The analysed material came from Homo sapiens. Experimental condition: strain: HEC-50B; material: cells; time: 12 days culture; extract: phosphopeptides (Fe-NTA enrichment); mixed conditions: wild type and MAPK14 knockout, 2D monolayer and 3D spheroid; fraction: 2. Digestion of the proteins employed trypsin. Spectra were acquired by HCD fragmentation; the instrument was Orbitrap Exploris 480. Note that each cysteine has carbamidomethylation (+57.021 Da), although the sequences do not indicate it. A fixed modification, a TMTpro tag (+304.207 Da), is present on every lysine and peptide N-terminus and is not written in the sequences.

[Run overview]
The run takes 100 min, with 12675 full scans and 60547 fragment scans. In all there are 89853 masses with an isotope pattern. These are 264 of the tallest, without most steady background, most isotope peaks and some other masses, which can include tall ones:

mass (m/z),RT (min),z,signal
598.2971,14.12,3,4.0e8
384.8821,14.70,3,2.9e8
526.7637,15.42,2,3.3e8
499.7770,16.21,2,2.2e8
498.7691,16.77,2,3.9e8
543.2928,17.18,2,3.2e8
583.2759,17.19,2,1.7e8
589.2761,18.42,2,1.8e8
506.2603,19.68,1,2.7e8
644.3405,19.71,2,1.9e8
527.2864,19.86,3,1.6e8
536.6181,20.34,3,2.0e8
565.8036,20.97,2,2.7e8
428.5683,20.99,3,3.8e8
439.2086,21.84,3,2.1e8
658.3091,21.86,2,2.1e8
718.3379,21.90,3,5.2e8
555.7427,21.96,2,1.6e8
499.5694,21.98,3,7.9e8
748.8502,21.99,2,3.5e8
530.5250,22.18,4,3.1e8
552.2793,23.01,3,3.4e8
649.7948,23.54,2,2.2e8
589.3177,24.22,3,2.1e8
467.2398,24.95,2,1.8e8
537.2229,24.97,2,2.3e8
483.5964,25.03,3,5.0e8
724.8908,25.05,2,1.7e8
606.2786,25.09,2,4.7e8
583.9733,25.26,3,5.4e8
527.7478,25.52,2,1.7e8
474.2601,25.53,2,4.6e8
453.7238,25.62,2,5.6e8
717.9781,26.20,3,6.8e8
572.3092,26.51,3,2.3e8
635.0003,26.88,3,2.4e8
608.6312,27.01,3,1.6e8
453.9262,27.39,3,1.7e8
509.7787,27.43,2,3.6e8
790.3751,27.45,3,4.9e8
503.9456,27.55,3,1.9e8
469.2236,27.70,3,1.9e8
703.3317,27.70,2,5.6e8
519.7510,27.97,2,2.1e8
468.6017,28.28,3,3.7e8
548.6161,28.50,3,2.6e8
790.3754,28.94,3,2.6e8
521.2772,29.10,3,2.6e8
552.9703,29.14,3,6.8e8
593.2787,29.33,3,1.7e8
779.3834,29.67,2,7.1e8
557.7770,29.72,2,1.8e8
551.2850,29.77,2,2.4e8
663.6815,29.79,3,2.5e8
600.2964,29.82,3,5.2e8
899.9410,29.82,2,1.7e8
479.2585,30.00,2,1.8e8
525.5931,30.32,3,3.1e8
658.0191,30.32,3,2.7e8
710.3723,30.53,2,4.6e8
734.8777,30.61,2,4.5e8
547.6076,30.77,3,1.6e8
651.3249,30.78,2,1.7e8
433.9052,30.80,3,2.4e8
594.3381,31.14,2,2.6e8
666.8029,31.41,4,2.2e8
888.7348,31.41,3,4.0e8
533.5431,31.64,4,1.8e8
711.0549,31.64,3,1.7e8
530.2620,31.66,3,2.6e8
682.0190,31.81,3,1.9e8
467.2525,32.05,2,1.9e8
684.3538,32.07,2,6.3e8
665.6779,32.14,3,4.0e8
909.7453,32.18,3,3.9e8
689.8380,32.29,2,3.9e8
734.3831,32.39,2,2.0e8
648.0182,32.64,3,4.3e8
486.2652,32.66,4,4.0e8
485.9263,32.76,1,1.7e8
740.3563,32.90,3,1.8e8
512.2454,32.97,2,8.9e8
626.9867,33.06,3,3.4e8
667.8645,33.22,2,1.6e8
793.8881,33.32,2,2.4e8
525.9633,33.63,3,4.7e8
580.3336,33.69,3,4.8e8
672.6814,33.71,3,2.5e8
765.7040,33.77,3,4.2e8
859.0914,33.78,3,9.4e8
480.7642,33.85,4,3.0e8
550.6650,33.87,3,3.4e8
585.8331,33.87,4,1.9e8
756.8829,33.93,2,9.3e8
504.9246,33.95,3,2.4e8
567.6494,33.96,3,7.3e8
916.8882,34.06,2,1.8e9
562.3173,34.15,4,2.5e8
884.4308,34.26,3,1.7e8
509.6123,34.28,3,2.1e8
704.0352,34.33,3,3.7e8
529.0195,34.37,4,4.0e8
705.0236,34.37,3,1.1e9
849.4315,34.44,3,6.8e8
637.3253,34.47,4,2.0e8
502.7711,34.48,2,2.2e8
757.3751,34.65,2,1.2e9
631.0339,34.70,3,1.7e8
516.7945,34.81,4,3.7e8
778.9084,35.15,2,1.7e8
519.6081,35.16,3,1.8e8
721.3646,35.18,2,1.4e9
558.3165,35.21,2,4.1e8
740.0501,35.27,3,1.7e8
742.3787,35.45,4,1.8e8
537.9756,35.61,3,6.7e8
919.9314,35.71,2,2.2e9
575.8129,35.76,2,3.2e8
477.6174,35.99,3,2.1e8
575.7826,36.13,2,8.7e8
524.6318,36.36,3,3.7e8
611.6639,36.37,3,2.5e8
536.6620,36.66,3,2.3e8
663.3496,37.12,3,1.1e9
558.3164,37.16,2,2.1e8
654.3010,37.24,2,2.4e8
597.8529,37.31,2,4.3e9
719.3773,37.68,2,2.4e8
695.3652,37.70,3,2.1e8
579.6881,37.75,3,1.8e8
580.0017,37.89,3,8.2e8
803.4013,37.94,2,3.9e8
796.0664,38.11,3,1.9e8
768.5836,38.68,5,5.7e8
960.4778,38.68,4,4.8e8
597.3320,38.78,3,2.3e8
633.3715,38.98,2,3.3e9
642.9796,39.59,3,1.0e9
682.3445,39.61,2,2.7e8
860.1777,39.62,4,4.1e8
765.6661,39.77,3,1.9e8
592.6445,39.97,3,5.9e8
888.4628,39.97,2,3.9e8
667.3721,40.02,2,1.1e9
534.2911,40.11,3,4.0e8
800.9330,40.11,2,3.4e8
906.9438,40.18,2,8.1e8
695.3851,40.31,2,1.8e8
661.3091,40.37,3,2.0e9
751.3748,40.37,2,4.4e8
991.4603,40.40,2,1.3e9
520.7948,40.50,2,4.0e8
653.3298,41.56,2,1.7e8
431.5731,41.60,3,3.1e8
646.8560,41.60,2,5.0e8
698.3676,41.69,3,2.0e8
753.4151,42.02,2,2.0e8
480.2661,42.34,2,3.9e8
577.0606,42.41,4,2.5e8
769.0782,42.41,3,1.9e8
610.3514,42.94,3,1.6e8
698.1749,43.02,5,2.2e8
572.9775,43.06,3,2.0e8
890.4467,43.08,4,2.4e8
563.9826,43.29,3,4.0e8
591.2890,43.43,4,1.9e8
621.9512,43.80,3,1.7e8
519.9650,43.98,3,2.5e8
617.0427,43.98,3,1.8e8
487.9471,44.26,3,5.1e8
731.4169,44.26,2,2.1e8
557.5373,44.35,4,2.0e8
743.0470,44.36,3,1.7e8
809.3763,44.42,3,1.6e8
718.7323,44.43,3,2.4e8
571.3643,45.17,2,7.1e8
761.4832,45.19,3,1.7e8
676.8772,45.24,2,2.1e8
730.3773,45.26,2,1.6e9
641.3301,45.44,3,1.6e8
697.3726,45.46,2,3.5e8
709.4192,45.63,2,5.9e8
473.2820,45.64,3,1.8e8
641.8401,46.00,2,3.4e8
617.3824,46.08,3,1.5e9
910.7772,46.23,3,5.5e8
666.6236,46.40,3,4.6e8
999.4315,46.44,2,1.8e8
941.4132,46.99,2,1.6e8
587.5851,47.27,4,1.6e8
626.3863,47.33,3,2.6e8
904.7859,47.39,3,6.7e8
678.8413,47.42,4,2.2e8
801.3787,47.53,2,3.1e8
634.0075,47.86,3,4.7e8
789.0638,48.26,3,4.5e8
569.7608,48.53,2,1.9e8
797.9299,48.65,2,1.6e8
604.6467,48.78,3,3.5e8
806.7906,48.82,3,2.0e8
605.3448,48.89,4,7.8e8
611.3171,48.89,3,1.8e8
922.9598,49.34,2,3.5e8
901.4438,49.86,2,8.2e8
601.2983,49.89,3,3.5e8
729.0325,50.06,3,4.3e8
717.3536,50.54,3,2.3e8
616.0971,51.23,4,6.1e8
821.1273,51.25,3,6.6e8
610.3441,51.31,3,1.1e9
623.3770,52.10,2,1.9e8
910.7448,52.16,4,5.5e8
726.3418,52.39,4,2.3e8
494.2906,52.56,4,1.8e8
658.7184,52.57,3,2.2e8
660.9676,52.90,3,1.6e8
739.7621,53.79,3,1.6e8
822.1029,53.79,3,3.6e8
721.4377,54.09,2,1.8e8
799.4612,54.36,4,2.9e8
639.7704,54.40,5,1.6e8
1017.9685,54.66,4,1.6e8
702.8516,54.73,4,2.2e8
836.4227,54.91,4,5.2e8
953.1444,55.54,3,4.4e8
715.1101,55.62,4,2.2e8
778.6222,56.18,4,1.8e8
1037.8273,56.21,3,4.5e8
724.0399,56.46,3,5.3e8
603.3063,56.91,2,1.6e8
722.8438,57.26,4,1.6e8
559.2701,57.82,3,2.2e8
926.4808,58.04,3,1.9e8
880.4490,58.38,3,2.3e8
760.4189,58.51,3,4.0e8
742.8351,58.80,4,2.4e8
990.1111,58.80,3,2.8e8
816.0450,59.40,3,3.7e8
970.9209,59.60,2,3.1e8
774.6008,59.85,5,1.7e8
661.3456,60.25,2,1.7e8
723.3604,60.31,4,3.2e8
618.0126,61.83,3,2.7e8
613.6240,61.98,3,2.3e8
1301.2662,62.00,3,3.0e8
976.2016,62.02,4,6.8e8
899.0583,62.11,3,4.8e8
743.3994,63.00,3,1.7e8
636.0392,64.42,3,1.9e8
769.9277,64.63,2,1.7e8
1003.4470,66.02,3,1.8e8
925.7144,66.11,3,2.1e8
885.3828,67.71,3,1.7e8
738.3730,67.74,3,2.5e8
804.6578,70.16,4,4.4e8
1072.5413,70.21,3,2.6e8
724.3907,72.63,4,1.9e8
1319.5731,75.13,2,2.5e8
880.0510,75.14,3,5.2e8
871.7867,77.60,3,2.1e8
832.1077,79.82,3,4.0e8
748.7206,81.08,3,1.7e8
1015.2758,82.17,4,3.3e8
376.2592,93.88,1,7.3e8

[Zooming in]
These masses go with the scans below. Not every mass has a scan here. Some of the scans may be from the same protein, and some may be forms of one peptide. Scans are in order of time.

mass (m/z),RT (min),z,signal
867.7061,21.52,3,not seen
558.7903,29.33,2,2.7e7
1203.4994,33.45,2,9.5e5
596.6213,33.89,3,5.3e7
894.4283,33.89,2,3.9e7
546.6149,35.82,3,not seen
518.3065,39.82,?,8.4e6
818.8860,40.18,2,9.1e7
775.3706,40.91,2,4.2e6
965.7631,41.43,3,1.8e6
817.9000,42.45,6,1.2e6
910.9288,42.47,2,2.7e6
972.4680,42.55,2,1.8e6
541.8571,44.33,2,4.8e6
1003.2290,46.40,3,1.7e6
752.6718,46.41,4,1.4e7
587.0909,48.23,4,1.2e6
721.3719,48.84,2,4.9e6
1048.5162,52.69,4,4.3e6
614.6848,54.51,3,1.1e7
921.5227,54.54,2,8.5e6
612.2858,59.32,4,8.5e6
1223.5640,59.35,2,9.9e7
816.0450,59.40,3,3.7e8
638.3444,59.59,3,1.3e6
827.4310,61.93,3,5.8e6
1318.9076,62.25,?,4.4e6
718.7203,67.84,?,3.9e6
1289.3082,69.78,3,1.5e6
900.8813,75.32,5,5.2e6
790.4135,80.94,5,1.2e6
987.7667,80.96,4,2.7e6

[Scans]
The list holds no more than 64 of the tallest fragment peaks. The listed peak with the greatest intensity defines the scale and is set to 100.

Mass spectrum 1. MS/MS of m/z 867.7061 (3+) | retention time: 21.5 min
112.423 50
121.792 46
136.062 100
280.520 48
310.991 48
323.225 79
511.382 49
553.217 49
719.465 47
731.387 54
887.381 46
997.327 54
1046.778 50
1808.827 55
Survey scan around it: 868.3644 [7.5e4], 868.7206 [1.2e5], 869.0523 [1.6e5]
Sequence: unassigned

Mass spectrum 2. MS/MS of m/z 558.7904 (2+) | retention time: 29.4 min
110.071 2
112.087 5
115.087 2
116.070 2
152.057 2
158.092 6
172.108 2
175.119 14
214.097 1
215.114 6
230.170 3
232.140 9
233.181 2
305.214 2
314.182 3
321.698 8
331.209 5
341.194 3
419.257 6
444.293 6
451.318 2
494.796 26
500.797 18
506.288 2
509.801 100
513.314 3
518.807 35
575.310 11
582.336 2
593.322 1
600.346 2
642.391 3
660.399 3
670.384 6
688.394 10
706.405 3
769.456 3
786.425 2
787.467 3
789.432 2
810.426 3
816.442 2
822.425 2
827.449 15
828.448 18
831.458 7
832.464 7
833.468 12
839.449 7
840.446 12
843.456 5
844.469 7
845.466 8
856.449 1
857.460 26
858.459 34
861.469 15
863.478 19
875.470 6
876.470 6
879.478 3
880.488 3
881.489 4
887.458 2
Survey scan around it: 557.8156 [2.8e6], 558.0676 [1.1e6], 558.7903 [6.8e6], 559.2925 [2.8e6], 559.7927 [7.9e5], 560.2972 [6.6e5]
Sequence: NSS(ph)IVGR [98%]
Source protein: Dedicator of cytokinesis protein 7 (DOCK7, Q96N67) (or a close relative)
Assignments: imm R-NH3 at 112.09, y1-NH3 at 158.09, y1 at 175.12, y2-NH3 at 215.11, y2 at 232.14, tag ion at 305.21, y3-NH3 at 314.18, y3 at 331.21, b1 at 419.26, y4 at 444.29, b2 at 506.29, parent-H3PO4²⁺ at 509.80, y5-H3PO4 at 513.31, b3-H3PO4 at 575.31, y6-H3PO4 at 600.35, b4-H3PO4 at 688.39, b5-H3PO4 at 787.47

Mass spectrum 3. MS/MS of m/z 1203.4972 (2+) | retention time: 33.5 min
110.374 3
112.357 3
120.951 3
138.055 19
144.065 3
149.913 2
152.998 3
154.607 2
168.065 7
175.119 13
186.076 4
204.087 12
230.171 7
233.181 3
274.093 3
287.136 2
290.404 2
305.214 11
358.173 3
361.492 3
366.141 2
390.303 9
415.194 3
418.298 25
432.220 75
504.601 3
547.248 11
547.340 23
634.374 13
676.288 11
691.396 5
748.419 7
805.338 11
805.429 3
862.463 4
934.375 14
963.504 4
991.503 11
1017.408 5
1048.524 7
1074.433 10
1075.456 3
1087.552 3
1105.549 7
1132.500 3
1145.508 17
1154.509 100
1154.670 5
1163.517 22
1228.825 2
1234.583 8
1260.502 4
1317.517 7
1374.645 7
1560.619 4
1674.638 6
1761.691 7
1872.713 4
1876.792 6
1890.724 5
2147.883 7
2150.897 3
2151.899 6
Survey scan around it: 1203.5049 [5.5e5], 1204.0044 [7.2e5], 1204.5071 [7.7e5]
Sequence: LESGGGGEGGEGT(ph)EEEDGAER [99%]
Source protein: Protein arginine N-methyltransferase 6 (PRMT6, Q96LA8)
Assignments: y1 at 175.12, y2-NH3 at 287.14, tag ion at 305.21, y3-NH3 at 358.17, a1 at 390.30, y4-NH3 at 415.19, b1 at 418.30, y4 at 432.22, y5 at 547.25, b2 at 547.34, b3 at 634.37, y6 at 676.29, b4 at 691.40, b5 at 748.42, y7 at 805.34, b6 at 805.43, b7 at 862.46, y8 at 934.38, a8 at 963.50, b8 at 991.50, y9-H3PO4 at 1017.41, b9 at 1048.52, y10-H3PO4 at 1074.43, b10 at 1105.55, parent-H3PO4²⁺ at 1154.51, b11 at 1234.58, y12-H3PO4 at 1260.50, y13-H3PO4 at 1317.52, b13-H3PO4 at 1374.65, y16-H3PO4 at 1560.62, y18-H3PO4 at 1674.64, y19-H3PO4 at 1761.69, b17-H3PO4 at 1876.79, y20-H3PO4 at 1890.72

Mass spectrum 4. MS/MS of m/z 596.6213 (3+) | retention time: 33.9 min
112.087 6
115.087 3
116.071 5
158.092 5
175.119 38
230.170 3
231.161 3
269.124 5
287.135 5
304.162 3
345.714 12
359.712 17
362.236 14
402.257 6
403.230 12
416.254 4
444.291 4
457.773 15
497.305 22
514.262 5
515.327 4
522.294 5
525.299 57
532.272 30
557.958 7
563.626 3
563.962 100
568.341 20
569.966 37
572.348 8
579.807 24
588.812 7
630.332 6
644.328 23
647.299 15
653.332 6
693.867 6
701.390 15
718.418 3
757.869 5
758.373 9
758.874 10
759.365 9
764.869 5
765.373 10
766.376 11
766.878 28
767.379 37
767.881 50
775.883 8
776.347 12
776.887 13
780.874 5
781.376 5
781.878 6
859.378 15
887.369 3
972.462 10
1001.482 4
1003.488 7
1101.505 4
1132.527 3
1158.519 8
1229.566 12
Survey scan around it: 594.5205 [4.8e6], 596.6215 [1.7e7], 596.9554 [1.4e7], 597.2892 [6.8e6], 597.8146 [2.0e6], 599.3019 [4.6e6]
Sequence: RAGELT(ph)EDEVER [99%]
Source protein: Small ribosomal subunit protein uS13 (RPS18, P62269)
Assignments: imm R-NH3 at 112.09, y1-NH3 at 158.09, y1 at 175.12, b1²⁺ at 231.16, y2-NH3 at 287.14, y2 at 304.16, b4²⁺ at 359.71, y3 at 403.23, b5²⁺ at 416.25, b6-H3PO4²⁺ at 457.77, y4-H2O at 514.26, b2-NH3 at 515.33, b7-H3PO4²⁺ at 522.29, y4 at 532.27, parent-H3PO4³⁺ at 563.96, b3-NH3 at 572.35, b8-H3PO4²⁺ at 579.81, b9-H3PO4²⁺ at 644.33, y5 at 647.30, b10-H3PO4²⁺ at 693.87, b4-NH3 at 701.39, b4 at 718.42, y6 at 776.35, y7-H3PO4 at 859.38, y8-H3PO4 at 972.46, y9-H3PO4 at 1101.51, y10-H3PO4 at 1158.52, y11-H3PO4 at 1229.57

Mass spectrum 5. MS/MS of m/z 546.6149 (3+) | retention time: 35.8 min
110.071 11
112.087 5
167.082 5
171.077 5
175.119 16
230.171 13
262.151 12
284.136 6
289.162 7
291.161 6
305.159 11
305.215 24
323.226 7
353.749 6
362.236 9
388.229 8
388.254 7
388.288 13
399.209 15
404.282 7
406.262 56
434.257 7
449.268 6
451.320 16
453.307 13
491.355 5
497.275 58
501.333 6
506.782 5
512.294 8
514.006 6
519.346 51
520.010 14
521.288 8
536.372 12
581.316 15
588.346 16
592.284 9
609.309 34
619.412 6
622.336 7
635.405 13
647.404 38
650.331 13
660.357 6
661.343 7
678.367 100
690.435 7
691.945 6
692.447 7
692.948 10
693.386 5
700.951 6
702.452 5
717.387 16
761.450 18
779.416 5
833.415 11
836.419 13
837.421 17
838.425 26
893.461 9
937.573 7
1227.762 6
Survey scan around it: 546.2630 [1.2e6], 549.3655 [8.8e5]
Sequence: TLQNTPS(ph)LHSR [99%]
Source protein: Peroxisomal membrane protein PEX16 (PEX16, Q9Y5Y5)
Assignments: imm H at 110.07, imm R-NH3 at 112.09, y1 at 175.12, y2 at 262.15, y5-H3PO4²⁺ at 291.16, tag ion at 305.22, y3 at 399.21, b1 at 406.26, a2 at 491.36, b2-H2O at 501.33, y4 at 512.29, b2 at 519.35, y5-H3PO4 at 581.32, a3 at 619.41, b3 at 647.40, y6-H3PO4 at 678.37, b4 at 761.45, y7-H3PO4 at 779.42, y8-H3PO4 at 893.46

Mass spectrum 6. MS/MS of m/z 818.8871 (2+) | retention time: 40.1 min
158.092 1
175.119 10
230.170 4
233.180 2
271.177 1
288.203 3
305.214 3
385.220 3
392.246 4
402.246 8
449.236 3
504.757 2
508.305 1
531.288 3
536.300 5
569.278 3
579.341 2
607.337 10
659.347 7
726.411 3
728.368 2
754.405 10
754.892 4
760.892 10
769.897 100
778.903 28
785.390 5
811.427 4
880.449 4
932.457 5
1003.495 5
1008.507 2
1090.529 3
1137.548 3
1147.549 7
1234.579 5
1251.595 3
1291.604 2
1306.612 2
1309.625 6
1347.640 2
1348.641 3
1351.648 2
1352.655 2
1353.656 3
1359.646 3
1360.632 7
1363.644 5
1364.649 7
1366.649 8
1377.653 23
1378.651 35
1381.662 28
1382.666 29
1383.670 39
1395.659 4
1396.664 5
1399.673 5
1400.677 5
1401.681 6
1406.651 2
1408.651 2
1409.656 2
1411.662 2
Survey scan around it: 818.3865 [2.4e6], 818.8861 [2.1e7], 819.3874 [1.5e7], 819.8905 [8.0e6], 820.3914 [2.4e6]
Sequence: SGSAFGS(ph)QENLR [99%]
Source protein: Dedicator of cytokinesis protein 7 (DOCK7, Q96N67)
Assignments: y1-NH3 at 158.09, y1 at 175.12, y2-NH3 at 271.18, y2 at 288.20, tag ion at 305.21, y3-NH3 at 385.22, b1 at 392.25, y3 at 402.25, a3 at 508.31, y4 at 531.29, b3 at 536.30, a4 at 579.34, b4 at 607.34, y5 at 659.35, a5 at 726.41, y6-H3PO4 at 728.37, b5 at 754.41, parent-H3PO4²⁺ at 769.90, y7-H3PO4 at 785.39, b6 at 811.43, b7-H3PO4 at 880.45, y8-H3PO4 at 932.46, y9-H3PO4 at 1003.50, b8-H3PO4 at 1008.51, y10-H3PO4 at 1090.53, b9-H3PO4 at 1137.55, y11-H3PO4 at 1147.55, b10-H3PO4 at 1251.60

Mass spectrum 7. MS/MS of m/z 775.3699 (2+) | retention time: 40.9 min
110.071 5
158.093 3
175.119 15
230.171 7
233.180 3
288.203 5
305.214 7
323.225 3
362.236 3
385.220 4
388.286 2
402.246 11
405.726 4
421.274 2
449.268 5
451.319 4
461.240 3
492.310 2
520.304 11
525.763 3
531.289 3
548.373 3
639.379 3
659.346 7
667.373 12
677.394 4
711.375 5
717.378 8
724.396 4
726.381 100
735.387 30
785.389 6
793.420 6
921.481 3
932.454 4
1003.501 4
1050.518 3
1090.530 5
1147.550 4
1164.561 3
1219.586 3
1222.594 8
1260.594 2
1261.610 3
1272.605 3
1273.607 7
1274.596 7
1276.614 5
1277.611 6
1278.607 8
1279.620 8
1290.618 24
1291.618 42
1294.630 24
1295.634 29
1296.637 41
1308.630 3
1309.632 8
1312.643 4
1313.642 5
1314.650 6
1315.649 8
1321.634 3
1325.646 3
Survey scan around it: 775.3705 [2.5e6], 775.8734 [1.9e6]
Relative to scan 6, this peptide measures about 87.03 Da lighter. Recurring here: scan 6's y1, y2, y3, y4 and y5. Shifted by that mass: scan 6's b3 to 449.27 (b2 here), b4 to 520.30 (b3 here), b5 to 667.37 (b4 here), b6 to 724.40 (b5 here).
Sequence: GSAFGS(ph)QENLR [99%]
Source protein: Dedicator of cytokinesis protein 7 (DOCK7, Q96N67)
Assignments: y1-NH3 at 158.09, y1 at 175.12, y2 at 288.20, tag ion at 305.21, b1 at 362.24, y3-NH3 at 385.22, y3 at 402.25, a2 at 421.27, b2 at 449.27, a3 at 492.31, b3 at 520.30, y4 at 531.29, a4 at 639.38, y5 at 659.35, b4 at 667.37, b5 at 724.40, parent-H3PO4²⁺ at 726.38, y7-H3PO4 at 785.39, b6-H3PO4 at 793.42, b7-H3PO4 at 921.48, y8-H3PO4 at 932.45, y9-H3PO4 at 1003.50, b8-H3PO4 at 1050.52, y10-H3PO4 at 1090.53, b9-H3PO4 at 1164.56

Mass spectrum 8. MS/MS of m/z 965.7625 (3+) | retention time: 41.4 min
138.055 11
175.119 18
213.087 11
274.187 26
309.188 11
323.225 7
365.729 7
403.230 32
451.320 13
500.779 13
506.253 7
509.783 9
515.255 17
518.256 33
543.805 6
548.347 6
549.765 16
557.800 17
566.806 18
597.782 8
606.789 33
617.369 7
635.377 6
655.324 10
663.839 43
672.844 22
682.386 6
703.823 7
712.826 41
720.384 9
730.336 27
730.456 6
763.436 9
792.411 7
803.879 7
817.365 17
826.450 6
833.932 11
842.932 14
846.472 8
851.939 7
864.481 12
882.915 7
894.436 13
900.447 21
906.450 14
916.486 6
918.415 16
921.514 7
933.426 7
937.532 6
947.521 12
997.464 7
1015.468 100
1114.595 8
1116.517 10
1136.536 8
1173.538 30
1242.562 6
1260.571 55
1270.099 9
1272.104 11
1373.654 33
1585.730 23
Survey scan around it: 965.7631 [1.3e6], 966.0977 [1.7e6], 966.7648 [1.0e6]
Sequence: SRS(ph)LSNS(ph)NPDISGTPTSPDDEVR [55%]; alternatively SRS(ph)LS(ph)NSNPDISGTPTSPDDEVR [30%]; alternatively S(ph)RSLSNS(ph)NPDISGTPTSPDDEVR [10%]; alternatively S(ph)RSLS(ph)NSNPDISGTPTSPDDEVR [5%]
Source protein: Dedicator of cytokinesis protein 7 (DOCK7, Q96N67)
Assignments, taking the likeliest candidate: y1 at 175.12, internal PD at 213.09, y2 at 274.19, b3-H3PO4²⁺ at 309.19, b4-H3PO4²⁺ at 365.73, y3 at 403.23, b6-H2O²⁺ at 506.25, b6²⁺ at 515.26, y4 at 518.26, b2 at 548.35, b7-H3PO4²⁺ at 549.77, b8-H3PO4²⁺ at 606.79, b3-H3PO4 at 617.37, b10-H3PO4²⁺ at 712.83, y6 at 730.34, b4-H3PO4 at 730.46, y7 at 817.37, y8 at 918.42, y9-H2O at 997.46, y9 at 1015.47, y10 at 1116.52, y11 at 1173.54, y12-H2O at 1242.56, y12 at 1260.57, y13 at 1373.65, y15 at 1585.73

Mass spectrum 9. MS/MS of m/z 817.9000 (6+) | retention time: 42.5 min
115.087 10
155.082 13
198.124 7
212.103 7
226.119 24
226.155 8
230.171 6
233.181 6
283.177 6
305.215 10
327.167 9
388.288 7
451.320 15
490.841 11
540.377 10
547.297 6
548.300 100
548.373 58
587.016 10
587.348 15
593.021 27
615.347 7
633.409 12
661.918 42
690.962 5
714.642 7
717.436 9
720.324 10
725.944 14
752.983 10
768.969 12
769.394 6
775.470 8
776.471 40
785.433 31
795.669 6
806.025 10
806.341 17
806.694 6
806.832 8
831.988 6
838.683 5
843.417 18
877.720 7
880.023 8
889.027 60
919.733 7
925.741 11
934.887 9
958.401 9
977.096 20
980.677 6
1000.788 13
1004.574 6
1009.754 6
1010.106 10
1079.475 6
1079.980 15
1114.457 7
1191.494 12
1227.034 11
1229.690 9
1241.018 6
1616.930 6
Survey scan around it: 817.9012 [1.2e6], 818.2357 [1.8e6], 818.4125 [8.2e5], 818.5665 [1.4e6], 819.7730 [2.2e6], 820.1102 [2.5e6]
Sequence: GADPES(ph)PRREEMGCNADQESQSGPGVPQTQGGEVKPK [95%]
Source protein: Isoform 3 of Formin-1 (FMN1, Q68DA7-3)
Assignments: internal GP at 155.08, internal PQ-CO at 198.12, internal GPG at 212.10, internal PQ at 226.12, tag ion at 305.22, internal PQT at 327.17, y1 at 451.32, y3²⁺ at 490.84, y4²⁺ at 540.38, b3 at 548.30, y2 at 548.37, y11³⁺ at 593.02, y6²⁺ at 633.41, y7²⁺ at 661.92, b15³⁺ at 690.96, b16³⁺ at 714.64, y8-NH3²⁺ at 717.44, y8²⁺ at 725.94, b17³⁺ at 752.98, y9²⁺ at 776.47, b18³⁺ at 795.67, y10-NH3²⁺ at 831.99, b19³⁺ at 838.68, b6-H3PO4 at 843.42, y11-H2O²⁺ at 880.02, y11²⁺ at 889.03, b23³⁺ at 958.40, y3 at 980.68, b25³⁺ at 1009.75, b17-H3PO4²⁺ at 1079.98

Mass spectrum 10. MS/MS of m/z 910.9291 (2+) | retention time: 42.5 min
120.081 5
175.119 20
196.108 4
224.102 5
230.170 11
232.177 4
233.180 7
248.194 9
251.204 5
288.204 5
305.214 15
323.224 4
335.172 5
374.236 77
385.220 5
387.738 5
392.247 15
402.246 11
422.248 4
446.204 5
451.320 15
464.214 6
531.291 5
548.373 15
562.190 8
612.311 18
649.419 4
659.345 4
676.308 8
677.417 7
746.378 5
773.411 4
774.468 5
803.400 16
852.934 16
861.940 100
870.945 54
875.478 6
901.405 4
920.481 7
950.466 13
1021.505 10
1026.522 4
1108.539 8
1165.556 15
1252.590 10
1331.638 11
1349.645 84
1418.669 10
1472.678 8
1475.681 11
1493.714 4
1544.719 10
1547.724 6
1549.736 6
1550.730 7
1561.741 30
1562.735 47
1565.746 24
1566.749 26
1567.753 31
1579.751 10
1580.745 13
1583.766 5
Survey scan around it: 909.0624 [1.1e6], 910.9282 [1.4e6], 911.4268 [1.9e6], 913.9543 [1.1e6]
Against scan 6, the neutral mass is about 184.08 Da heavier. Shared peaks include that scan's y1, y2, y3, y4 and y5.
Sequence: S(ph)PSGSAFGSQENLR [99%]
Source protein: Dedicator of cytokinesis protein 7 (DOCK7, Q96N67)
Assignments: imm F at 120.08, y1 at 175.12, y2 at 288.20, tag ion at 305.21, y3-NH3 at 385.22, y3 at 402.25, y4 at 531.29, y5 at 659.35, y6 at 746.38, b6-H3PO4 at 773.41, y7 at 803.40, parent-H3PO4²⁺ at 861.94, b7-H3PO4 at 920.48, y8 at 950.47, y9 at 1021.51, y10 at 1108.54, y11 at 1165.56, y12 at 1252.59, y13-H2O at 1331.64, y13 at 1349.65

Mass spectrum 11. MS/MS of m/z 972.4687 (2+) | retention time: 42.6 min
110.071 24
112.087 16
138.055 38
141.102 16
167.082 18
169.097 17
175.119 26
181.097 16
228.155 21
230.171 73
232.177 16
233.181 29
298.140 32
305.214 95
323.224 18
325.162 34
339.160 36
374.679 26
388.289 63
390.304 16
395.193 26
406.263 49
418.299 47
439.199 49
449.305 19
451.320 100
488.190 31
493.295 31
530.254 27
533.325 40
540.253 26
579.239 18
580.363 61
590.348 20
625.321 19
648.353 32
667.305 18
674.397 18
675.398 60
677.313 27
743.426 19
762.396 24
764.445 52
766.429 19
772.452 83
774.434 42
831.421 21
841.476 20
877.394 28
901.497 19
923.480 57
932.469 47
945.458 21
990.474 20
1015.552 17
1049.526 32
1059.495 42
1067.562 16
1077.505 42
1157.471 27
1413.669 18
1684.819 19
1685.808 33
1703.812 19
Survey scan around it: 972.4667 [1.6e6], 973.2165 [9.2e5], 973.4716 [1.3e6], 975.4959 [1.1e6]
Sequence: IDDNS(ph)NGTYEK [99%]
Source protein: Histone-lysine N-methyltransferase 2C (KMT2C, Q8NEZ4)
Assignments: tag ion at 305.21, a1 at 390.30, b1 at 418.30, y1 at 451.32, b2 at 533.33, y2 at 580.36, b3 at 648.35, y3 at 743.43, b4 at 762.40, b5-H3PO4 at 831.42, y5 at 901.50, parent-H3PO4²⁺ at 923.48, b6-H3PO4 at 945.46

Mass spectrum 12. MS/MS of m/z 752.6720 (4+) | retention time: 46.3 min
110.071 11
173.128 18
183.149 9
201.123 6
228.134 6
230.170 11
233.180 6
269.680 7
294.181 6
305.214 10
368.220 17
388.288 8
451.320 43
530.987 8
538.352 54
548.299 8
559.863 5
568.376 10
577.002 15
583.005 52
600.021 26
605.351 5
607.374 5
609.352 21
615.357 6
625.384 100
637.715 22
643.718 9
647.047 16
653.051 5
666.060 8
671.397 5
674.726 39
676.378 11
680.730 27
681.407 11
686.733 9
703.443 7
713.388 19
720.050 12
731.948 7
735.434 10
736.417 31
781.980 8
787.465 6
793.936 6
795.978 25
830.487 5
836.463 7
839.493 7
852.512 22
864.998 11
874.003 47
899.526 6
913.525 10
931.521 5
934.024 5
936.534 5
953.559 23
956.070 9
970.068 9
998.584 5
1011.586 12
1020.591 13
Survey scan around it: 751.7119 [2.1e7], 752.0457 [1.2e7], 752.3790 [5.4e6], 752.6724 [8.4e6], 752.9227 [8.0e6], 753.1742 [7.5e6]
Sequence: RLEKPETQSS(ph)PITVQSSK [85%]; alternatively RLEKPETQS(ph)SPITVQSSK [15%]
Source protein: Integrator complex subunit 12 (INTS12, Q96CB8)
Assignments, taking the likeliest candidate: internal TV-CO at 173.13, internal TV at 201.12, internal VQ at 228.13, y2²⁺ at 269.68, tag ion at 305.21, y4-H2O²⁺ at 368.22, y1 at 451.32, b8³⁺ at 530.99, y2 at 538.35, b4-NH3²⁺ at 559.86, b4²⁺ at 568.38, y3-H2O at 607.37, y3 at 625.38, b3 at 703.44, b7²⁺ at 731.95, y4-H2O at 735.43, y4-NH3 at 736.42, b8-NH3²⁺ at 787.47, b8²⁺ at 795.98, b9-H2O²⁺ at 830.49, b9²⁺ at 839.49, y5 at 852.51, b10-H3PO4²⁺ at 874.00, y6-NH3 at 936.53, y6 at 953.56

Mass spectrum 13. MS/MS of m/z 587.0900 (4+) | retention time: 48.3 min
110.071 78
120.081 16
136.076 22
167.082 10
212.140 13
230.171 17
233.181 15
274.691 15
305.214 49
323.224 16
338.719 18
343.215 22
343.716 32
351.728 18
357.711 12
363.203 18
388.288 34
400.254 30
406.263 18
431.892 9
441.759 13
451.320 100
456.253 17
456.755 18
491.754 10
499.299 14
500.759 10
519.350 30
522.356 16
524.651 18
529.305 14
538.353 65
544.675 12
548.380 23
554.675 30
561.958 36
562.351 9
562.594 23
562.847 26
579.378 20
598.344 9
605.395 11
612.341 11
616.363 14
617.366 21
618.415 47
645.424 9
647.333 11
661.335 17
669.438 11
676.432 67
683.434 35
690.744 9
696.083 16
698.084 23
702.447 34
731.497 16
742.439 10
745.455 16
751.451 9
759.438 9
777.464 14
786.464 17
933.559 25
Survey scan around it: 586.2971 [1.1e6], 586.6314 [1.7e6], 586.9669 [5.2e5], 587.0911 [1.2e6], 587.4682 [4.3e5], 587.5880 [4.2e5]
Sequence: TLVLSDKHS(ph)PQK [99%]
Source protein: Histone-lysine N-methyltransferase 2C (KMT2C, Q8NEZ4)
Assignments: imm H at 110.07, tag ion at 305.21, y3²⁺ at 338.72, b1 at 406.26, y5-H3PO4²⁺ at 441.76, y1 at 451.32, b2 at 519.35, y2-NH3 at 562.35, parent-H3PO4⁴⁺ at 562.59, parent-H3PO4⁴⁺ M+1 at 562.85, y2 at 579.38, b3 at 618.42, y3 at 676.43, b7²⁺ at 683.43, b4 at 731.50, y4-H3PO4 at 745.46, b6 at 933.56

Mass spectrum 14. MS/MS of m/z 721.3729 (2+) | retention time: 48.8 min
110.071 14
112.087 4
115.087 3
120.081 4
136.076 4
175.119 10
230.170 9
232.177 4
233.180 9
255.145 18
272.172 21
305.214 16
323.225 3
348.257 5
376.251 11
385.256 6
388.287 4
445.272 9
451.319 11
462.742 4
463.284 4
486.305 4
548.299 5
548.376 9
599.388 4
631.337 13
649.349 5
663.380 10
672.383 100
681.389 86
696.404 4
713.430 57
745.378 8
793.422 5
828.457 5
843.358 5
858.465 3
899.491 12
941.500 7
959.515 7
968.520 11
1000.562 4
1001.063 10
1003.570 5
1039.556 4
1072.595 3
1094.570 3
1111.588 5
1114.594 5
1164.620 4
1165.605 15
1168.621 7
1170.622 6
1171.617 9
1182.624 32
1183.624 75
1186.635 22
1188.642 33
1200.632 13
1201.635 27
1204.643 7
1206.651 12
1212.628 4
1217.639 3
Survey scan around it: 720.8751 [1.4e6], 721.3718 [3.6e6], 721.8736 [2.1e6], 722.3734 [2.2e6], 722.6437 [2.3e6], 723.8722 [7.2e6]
Sequence: AS(ph)ADNLTLPR [99%]
Source protein: Cyclin-Y (CCNY, Q8ND76)
Assignments: imm R-NH3 at 112.09, y1 at 175.12, y2-NH3 at 255.15, y2 at 272.17, tag ion at 305.21, a1 at 348.26, b1 at 376.25, y3 at 385.26, b2-H3PO4 at 445.27, y4 at 486.31, y5 at 599.39, b4-H3PO4 at 631.34, parent-H3PO4²⁺ at 672.38, y6-NH3 at 696.40, y6 at 713.43, b5-H3PO4 at 745.38, y7 at 828.46, b5 at 843.36, b6-H3PO4 at 858.47, y8 at 899.49, b7-H3PO4 at 959.52, y9-H3PO4 at 968.52, b8-H3PO4 at 1072.60

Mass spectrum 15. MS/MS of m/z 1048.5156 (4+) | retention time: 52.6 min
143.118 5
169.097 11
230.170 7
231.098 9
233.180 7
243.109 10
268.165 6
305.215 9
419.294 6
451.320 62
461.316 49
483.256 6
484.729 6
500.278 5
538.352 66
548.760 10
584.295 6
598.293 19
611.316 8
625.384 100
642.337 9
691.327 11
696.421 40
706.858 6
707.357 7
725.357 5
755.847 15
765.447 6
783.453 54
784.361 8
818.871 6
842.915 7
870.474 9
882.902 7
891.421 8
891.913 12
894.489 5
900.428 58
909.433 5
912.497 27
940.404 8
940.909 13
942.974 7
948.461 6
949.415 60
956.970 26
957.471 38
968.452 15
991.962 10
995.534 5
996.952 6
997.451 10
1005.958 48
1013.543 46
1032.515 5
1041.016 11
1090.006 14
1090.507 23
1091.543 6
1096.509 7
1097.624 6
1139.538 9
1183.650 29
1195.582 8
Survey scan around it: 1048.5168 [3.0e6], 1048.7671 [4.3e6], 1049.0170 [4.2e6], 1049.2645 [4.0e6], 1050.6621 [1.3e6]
Sequence: RPS(ph)QDQVGEEGSQDLPAVTNQNSSVGITESASSK [99%]
Source protein: Isoform 3 of Formin-1 (FMN1, Q68DA7-3)
Assignments: internal PA at 169.10, internal TE at 231.10, internal NQ at 243.11, internal PAV at 268.17, tag ion at 305.22, y1 at 451.32, b1 at 461.32, internal PAVTN at 483.26, b5²⁺ at 484.73, y2 at 538.35, b6²⁺ at 548.76, b7²⁺ at 598.29, internal PAVTNQ at 611.32, y3 at 625.38, b9-H3PO4²⁺ at 642.34, b9²⁺ at 691.33, y4 at 696.42, b10-H3PO4²⁺ at 706.86, b3-H2O at 707.36, b10²⁺ at 755.85, y5-H2O at 765.45, y5 at 783.45, b11²⁺ at 784.36, b12-H2O²⁺ at 818.87, b13-H3PO4²⁺ at 842.92, b5-H3PO4 at 870.47, b13-H2O²⁺ at 882.90, y6-H2O at 894.49, b14-H3PO4²⁺ at 900.43, y6 at 912.50, b14-H2O²⁺ at 940.40, b14-NH3²⁺ at 940.91, b14²⁺ at 949.42, b15-H3PO4²⁺ at 956.97, b15-H3PO4²⁺ M+1 at 957.47, b5 at 968.45, y7-H2O at 995.53, b15-H2O²⁺ at 996.95, b15-NH3²⁺ at 997.45, b15²⁺ at 1005.96, y7 at 1013.54, b17-H3PO4²⁺ at 1041.02, b17²⁺ at 1090.01, b17²⁺ M+1 at 1090.51, b6 at 1096.51, b18²⁺ at 1139.54, y9 at 1183.65, b7 at 1195.58

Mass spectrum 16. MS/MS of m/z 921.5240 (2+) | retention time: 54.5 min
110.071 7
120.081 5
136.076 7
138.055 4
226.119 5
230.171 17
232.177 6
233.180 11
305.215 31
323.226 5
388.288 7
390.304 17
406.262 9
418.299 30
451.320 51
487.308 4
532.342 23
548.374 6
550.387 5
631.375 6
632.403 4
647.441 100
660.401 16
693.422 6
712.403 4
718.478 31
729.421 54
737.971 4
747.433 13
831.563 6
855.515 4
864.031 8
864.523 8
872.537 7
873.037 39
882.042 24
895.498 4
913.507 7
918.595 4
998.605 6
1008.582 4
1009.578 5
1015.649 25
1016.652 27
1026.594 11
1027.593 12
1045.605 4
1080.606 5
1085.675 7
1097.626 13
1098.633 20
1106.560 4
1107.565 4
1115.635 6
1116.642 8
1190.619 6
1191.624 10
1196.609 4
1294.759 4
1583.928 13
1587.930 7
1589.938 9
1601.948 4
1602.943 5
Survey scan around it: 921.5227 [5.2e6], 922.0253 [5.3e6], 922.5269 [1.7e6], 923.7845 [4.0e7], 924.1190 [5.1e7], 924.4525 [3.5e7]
Sequence: LNQS(ph)PSLAPVK [99%]
Source protein: Activity-dependent neuroprotector homeobox protein (ADNP, Q9H2P0)
Assignments: tag ion at 305.22, a1 at 390.30, b1 at 418.30, y1 at 451.32, b2 at 532.34, y2 at 550.39, a3 at 632.40, y3 at 647.44, b3 at 660.40, y4 at 718.48, b4-H3PO4 at 729.42, y5 at 831.56, parent-H3PO4²⁺ at 872.54, b6-H3PO4 at 913.51, y6 at 918.60, y7 at 1015.65, y7 M+1 at 1016.65, b7-H3PO4 at 1026.59, b7-H3PO4 M+1 at 1027.59, b8-H3PO4 at 1097.63, b7-H2O at 1106.56, b7-H2O M+1 at 1107.57

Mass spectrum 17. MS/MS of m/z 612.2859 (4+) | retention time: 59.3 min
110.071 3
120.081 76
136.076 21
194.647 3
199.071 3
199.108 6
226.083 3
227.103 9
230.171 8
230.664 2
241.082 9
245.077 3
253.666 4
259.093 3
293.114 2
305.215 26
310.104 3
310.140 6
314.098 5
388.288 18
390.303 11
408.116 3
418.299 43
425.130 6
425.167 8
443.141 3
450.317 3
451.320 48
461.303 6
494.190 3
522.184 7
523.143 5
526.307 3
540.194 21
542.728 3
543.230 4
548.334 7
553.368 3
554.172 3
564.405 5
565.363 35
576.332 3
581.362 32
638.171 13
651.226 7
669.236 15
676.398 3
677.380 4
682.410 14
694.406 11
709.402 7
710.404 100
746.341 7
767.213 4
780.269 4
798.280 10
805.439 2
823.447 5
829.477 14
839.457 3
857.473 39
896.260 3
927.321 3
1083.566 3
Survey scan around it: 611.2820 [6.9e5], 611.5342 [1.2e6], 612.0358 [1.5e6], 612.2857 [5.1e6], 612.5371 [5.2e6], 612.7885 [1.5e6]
Sequence: IYEFPET(ph)DDEEENK [99%]
Source protein: Septin-7 (SEPTIN7, Q16181)
Assignments: imm F at 120.08, imm Y at 136.08, internal PE-CO at 199.11, internal PE at 227.10, internal EE-H2O at 241.08, internal DE at 245.08, internal EE at 259.09, internal YE at 293.11, tag ion at 305.22, a1 at 390.30, internal PET(ph) at 408.12, b1 at 418.30, y1 at 451.32, internal PET(ph)D at 523.14, y2-NH3 at 548.33, a2 at 553.37, y2 at 565.36, b2 at 581.36, internal PET(ph)DD at 638.17, y3-H2O at 676.40, y3-NH3 at 677.38, a3 at 682.41, y3 at 694.41, b3 at 710.40, y10-H3PO4²⁺ at 746.34, internal PET(ph)DDE at 767.21, y4-H2O at 805.44, y4 at 823.45, a4 at 829.48, b4-H2O at 839.46, b4 at 857.47, b6 at 1083.57

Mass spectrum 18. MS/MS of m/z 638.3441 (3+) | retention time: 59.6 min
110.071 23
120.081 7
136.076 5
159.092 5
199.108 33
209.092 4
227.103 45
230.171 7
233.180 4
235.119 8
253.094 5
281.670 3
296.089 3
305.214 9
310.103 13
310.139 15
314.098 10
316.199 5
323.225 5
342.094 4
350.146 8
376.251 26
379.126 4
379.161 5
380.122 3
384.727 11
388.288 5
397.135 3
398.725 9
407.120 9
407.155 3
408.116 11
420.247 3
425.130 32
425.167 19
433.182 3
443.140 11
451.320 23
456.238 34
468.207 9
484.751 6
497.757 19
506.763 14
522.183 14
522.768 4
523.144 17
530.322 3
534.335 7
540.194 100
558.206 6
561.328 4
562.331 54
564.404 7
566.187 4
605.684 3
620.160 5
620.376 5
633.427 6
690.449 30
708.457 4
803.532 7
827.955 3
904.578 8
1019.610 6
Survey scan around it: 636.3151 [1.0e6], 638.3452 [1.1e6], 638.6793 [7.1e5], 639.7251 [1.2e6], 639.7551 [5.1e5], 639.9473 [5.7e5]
Sequence: AWPHDTIGS(ph)LK [90%]; alternatively AWPHDT(ph)IGSLK [5%]
Source protein: Transmembrane and ubiquitin-like domain-containing protein 1 (TMUB1, Q9BVT8)
Assignments, taking the likeliest candidate: imm H at 110.07, imm W at 159.09, tag ion at 305.21, internal PHD at 350.15, b1 at 376.25, b4²⁺ at 398.73, y1 at 451.32, b5²⁺ at 456.24, b6-H2O²⁺ at 497.76, b6²⁺ at 506.76, a2 at 534.34, b2 at 562.33, y2 at 564.40, parent-H3PO4³⁺ at 605.68, y3-H3PO4 at 633.43, y4-H3PO4 at 690.45, y5-H3PO4 at 803.53, y6-H3PO4 at 904.58, y7-H3PO4 at 1019.61

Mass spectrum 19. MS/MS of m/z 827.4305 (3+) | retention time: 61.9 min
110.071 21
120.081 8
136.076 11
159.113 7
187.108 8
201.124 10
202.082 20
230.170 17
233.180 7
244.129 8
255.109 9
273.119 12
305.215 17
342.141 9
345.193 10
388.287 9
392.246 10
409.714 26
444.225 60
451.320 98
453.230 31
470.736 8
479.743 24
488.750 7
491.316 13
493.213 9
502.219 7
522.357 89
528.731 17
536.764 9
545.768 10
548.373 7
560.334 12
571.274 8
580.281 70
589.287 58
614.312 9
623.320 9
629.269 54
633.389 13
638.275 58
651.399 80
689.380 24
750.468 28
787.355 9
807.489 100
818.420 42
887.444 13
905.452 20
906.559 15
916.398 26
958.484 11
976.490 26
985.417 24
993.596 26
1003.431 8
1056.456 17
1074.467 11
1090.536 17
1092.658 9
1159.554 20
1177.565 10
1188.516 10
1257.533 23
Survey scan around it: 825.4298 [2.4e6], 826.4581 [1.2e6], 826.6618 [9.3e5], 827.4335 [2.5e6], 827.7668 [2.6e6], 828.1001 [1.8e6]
Sequence: SVS(ph)EESANSLVSVGVEAK [99%]
Source protein: Histone-lysine N-methyltransferase 2C (KMT2C, Q8NEZ4)
Assignments: internal VS-CO at 159.11, internal VS at 187.11, internal SL at 201.12, internal NS at 202.08, internal SVG at 244.13, internal SAN-H2O at 255.11, internal SAN at 273.12, tag ion at 305.22, b1 at 392.25, y1 at 451.32, b2 at 491.32, y2 at 522.36, b3-H3PO4 at 560.33, y3-H2O at 633.39, y3 at 651.40, b4-H3PO4 at 689.38, y4 at 750.47, b4 at 787.36, y5 at 807.49, b5-H3PO4 at 818.42, b6-H3PO4 at 905.45, y6 at 906.56, b5 at 916.40, b7-H3PO4 at 976.49, b6-H2O at 985.42, y7 at 993.60, b6 at 1003.43, b7-H2O at 1056.46, b7 at 1074.47, b8-H3PO4 at 1090.54, y8 at 1092.66, b9-H3PO4 at 1177.57, b8 at 1188.52, b9-H2O at 1257.53

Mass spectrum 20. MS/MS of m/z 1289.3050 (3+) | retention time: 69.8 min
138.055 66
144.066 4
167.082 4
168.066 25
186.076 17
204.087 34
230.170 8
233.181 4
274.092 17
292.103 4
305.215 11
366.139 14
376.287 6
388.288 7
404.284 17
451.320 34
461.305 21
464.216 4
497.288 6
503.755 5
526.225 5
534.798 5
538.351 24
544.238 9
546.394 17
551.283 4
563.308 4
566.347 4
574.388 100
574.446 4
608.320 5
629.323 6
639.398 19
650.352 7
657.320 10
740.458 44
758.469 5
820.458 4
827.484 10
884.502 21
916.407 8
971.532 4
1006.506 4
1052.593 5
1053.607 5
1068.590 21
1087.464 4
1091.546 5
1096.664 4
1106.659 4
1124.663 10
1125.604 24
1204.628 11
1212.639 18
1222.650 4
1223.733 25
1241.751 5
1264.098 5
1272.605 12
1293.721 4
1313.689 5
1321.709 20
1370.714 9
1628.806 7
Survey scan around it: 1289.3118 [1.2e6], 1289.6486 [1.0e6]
Sequence: VGLPSPS(ph)SLVPGSSSQLSGN(deam)GNSGTSGPSGSTTSK via the M+1 peak [85%]
Source protein: Integrator complex subunit 12 (INTS12, Q96CB8)
Assignments: tag ion at 305.22, a1 at 376.29, b1 at 404.28, y1 at 451.32, b2 at 461.31, y8²⁺ at 534.80, y2 at 538.35, internal PGSSSQ at 544.24, a3 at 546.39, y9²⁺ at 563.31, b3 at 574.39, y3 at 639.40, b5 at 758.47, y5 at 827.48, y6 at 884.50, y7 at 971.53, y8 at 1068.59, b8-H2O at 1091.55, b9-H3PO4 at 1124.66, y9 at 1125.60, b9-H2O at 1204.63, y10 at 1212.64, b9 at 1222.65, b10-H3PO4 at 1223.73, y25-NH3²⁺ at 1264.10, y25²⁺ at 1272.61, a10 at 1293.72, y11 at 1313.69, b10 at 1321.71, y12 at 1370.71, y15 at 1628.81

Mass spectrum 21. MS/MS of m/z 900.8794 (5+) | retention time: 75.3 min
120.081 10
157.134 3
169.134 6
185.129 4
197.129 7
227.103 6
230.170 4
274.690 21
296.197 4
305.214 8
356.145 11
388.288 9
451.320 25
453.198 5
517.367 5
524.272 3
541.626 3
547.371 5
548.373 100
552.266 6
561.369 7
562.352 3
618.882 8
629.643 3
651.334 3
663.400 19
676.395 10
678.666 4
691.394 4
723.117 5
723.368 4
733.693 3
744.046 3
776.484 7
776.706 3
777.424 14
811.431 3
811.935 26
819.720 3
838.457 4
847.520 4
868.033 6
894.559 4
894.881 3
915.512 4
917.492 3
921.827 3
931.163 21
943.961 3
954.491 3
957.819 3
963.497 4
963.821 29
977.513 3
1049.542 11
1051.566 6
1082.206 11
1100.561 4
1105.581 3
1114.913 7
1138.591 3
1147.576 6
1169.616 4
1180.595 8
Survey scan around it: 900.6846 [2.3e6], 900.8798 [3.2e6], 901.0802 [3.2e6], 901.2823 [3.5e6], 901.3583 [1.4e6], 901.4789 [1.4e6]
Sequence: RKLDDDSDS(ph)PSFFEEKPEEPVVLALDPK via the M+1 peak [95%]
Source protein: Activity-dependent neuroprotector homeobox protein (ADNP, Q9H2P0)
Assignments: imm F at 120.08, internal LA-CO at 157.13, internal PV-CO at 169.13, internal LA at 185.13, internal PV at 197.13, internal PE at 227.10, y2²⁺ at 274.69, internal PVV at 296.20, tag ion at 305.21, internal PEE at 356.15, y1 at 451.32, internal PEEP at 453.20, y2 at 548.37, internal PEEPV at 552.27, b4²⁺ at 561.37, internal EK at 562.35, b5²⁺ at 618.88, internal PEEPVV at 651.33, y3 at 663.40, b6²⁺ at 676.40, internal EEK at 691.39, b13³⁺ at 733.69, y4 at 776.48, b14³⁺ at 776.71, b8²⁺ at 777.42, b9-H3PO4²⁺ at 811.94, b15³⁺ at 819.72, y5 at 847.52, b11-H2O²⁺ at 943.96, b16³⁺ at 963.82, b12-H3PO4²⁺ at 977.51, b19³⁺ at 1082.21, b21³⁺ at 1147.58, b22³⁺ at 1180.60

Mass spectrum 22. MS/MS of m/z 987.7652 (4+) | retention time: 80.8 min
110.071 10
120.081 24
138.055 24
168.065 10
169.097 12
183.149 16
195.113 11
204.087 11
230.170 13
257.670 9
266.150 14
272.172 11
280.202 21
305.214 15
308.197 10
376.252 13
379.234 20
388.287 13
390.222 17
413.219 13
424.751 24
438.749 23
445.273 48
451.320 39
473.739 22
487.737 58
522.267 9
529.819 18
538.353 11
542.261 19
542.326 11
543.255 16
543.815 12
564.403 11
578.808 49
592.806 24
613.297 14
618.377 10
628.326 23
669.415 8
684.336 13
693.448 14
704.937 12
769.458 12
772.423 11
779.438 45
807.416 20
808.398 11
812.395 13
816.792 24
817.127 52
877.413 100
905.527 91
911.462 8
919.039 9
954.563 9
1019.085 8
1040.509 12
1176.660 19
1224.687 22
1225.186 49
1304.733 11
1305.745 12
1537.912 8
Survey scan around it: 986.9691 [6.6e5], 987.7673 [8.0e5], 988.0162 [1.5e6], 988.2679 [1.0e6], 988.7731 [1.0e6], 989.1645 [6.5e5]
Sequence: AS(ph)PPAS(ph)PPIAFPPAFEAAQVEAKPDELK [90%]
Source protein: Histone-lysine N-methyltransferase 2C (KMT2C, Q8NEZ4)
Assignments: imm F at 120.08, internal PPA at 266.15, tag ion at 305.21, internal PPI at 308.20, b1 at 376.25, internal PPIA at 379.23, internal AFPP at 413.22, b2-H3PO4 at 445.27, y1 at 451.32, internal PPAFE at 542.26, b3-H3PO4 at 542.33, b2 at 543.26, y2 at 564.40, internal PPAFEA at 613.30, y6²⁺ at 669.42, y3 at 693.45, y7²⁺ at 704.94, y8²⁺ at 769.46, b5 at 808.40, y17³⁺ at 816.79, y17³⁺ M+1 at 817.13, b6-H3PO4 at 877.41, y5 at 905.53, y17²⁺ at 1224.69, y17²⁺ M+1 at 1225.19, y8 at 1537.91

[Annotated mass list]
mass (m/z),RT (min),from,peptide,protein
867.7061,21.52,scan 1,unknown,-
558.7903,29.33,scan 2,NSS(ph)IVGR,DOCK7 (or a close relative)
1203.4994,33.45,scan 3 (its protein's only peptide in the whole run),LESGGGGEGGEGT(ph)EEEDGAER,PRMT6 (rests on one peptide)
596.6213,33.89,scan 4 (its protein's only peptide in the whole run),RAGELT(ph)EDEVER,RPS18 (rests on one peptide)
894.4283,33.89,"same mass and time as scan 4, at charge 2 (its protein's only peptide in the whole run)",RAGELT(ph)EDEVER,RPS18 (rests on one peptide)
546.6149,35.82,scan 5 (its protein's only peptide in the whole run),TLQNTPS(ph)LHSR,PEX16 (rests on one peptide)
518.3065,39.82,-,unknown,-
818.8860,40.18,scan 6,SGSAFGS(ph)QENLR,DOCK7
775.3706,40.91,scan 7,GSAFGS(ph)QENLR,DOCK7
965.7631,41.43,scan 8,SRS(ph)LSNS(ph)NPDISGTPTSPDDEVR (site uncertain),DOCK7
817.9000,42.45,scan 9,GADPES(ph)PRREEMGCNADQESQSGPGVPQTQGGEVKPK,FMN1
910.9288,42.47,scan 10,S(ph)PSGSAFGSQENLR,DOCK7
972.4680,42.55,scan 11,IDDNS(ph)NGTYEK,KMT2C
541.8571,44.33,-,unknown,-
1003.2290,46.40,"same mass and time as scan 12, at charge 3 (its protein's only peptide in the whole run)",RLEKPETQSS(ph)PITVQSSK (site uncertain),INTS12 (rests on one peptide)
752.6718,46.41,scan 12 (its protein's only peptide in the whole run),RLEKPETQSS(ph)PITVQSSK (site uncertain),INTS12 (rests on one peptide)
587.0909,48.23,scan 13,TLVLSDKHS(ph)PQK,KMT2C
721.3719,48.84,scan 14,AS(ph)ADNLTLPR,CCNY
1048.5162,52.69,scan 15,RPS(ph)QDQVGEEGSQDLPAVTNQNSSVGITESASSK,FMN1
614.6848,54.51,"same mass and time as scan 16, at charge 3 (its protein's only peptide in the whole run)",LNQS(ph)PSLAPVK,ADNP (rests on one peptide)
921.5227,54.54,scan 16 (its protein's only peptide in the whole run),LNQS(ph)PSLAPVK,ADNP (rests on one peptide)
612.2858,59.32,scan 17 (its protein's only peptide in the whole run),IYEFPET(ph)DDEEENK,SEPTIN7 (rests on one peptide)
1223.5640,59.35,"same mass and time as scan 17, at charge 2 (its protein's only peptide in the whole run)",IYEFPET(ph)DDEEENK,SEPTIN7 (rests on one peptide)
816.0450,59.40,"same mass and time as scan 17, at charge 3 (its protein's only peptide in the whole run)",IYEFPET(ph)DDEEENK,SEPTIN7 (rests on one peptide)
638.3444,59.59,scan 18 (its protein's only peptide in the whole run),AWPHDTIGS(ph)LK (site uncertain),TMUB1 (rests on one peptide)
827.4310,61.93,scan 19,SVS(ph)EESANSLVSVGVEAK,KMT2C
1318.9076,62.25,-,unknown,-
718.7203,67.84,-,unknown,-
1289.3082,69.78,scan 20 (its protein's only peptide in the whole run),VGLPSPS(ph)SLVPGSSSQLSGN(deam)GNSGTSGPSGSTTSK via the M+1 peak,INTS12 (rests on one peptide)
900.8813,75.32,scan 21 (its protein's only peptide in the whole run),RKLDDDSDS(ph)PSFFEEKPEEPVVLALDPK via the M+1 peak,ADNP (rests on one peptide)
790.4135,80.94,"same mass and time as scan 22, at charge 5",AS(ph)PPAS(ph)PPIAFPPAFEAAQVEAKPDELK,KMT2C
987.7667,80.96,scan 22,AS(ph)PPAS(ph)PPIAFPPAFEAAQVEAKPDELK,KMT2C

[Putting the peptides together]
- Scans 2, 6, 7, 8 and 10: 5 peptides of Dedicator of cytokinesis protein 7 (DOCK7, Q96N67). These scans cover residues 438-444, 894-916 and 1430-1443 of its 2140 residues. 1 of the peptides could also come from a close relative.
- Scans 9 and 15: 2 peptides of Isoform 3 of Formin-1 (FMN1, Q68DA7-3). These scans cover residues 229-262 and 360-396 of its 503 residues.
- Scans 11, 13, 19 and 22: 4 peptides of Histone-lysine N-methyltransferase 2C (KMT2C, Q8NEZ4). These scans cover residues 111-128, 173-183, 2803-2814 and 4299-4326 of its 4911 residues.
- Scans 12 and 20: 2 peptides of Integrator complex subunit 12 (INTS12, Q96CB8). These scans cover residues 119-136 and 385-419 of its 462 residues.
- Scans 16 and 21: 2 peptides of Activity-dependent neuroprotector homeobox protein (ADNP, Q9H2P0). These scans cover residues 706-716 and 730-757 of its 1102 residues.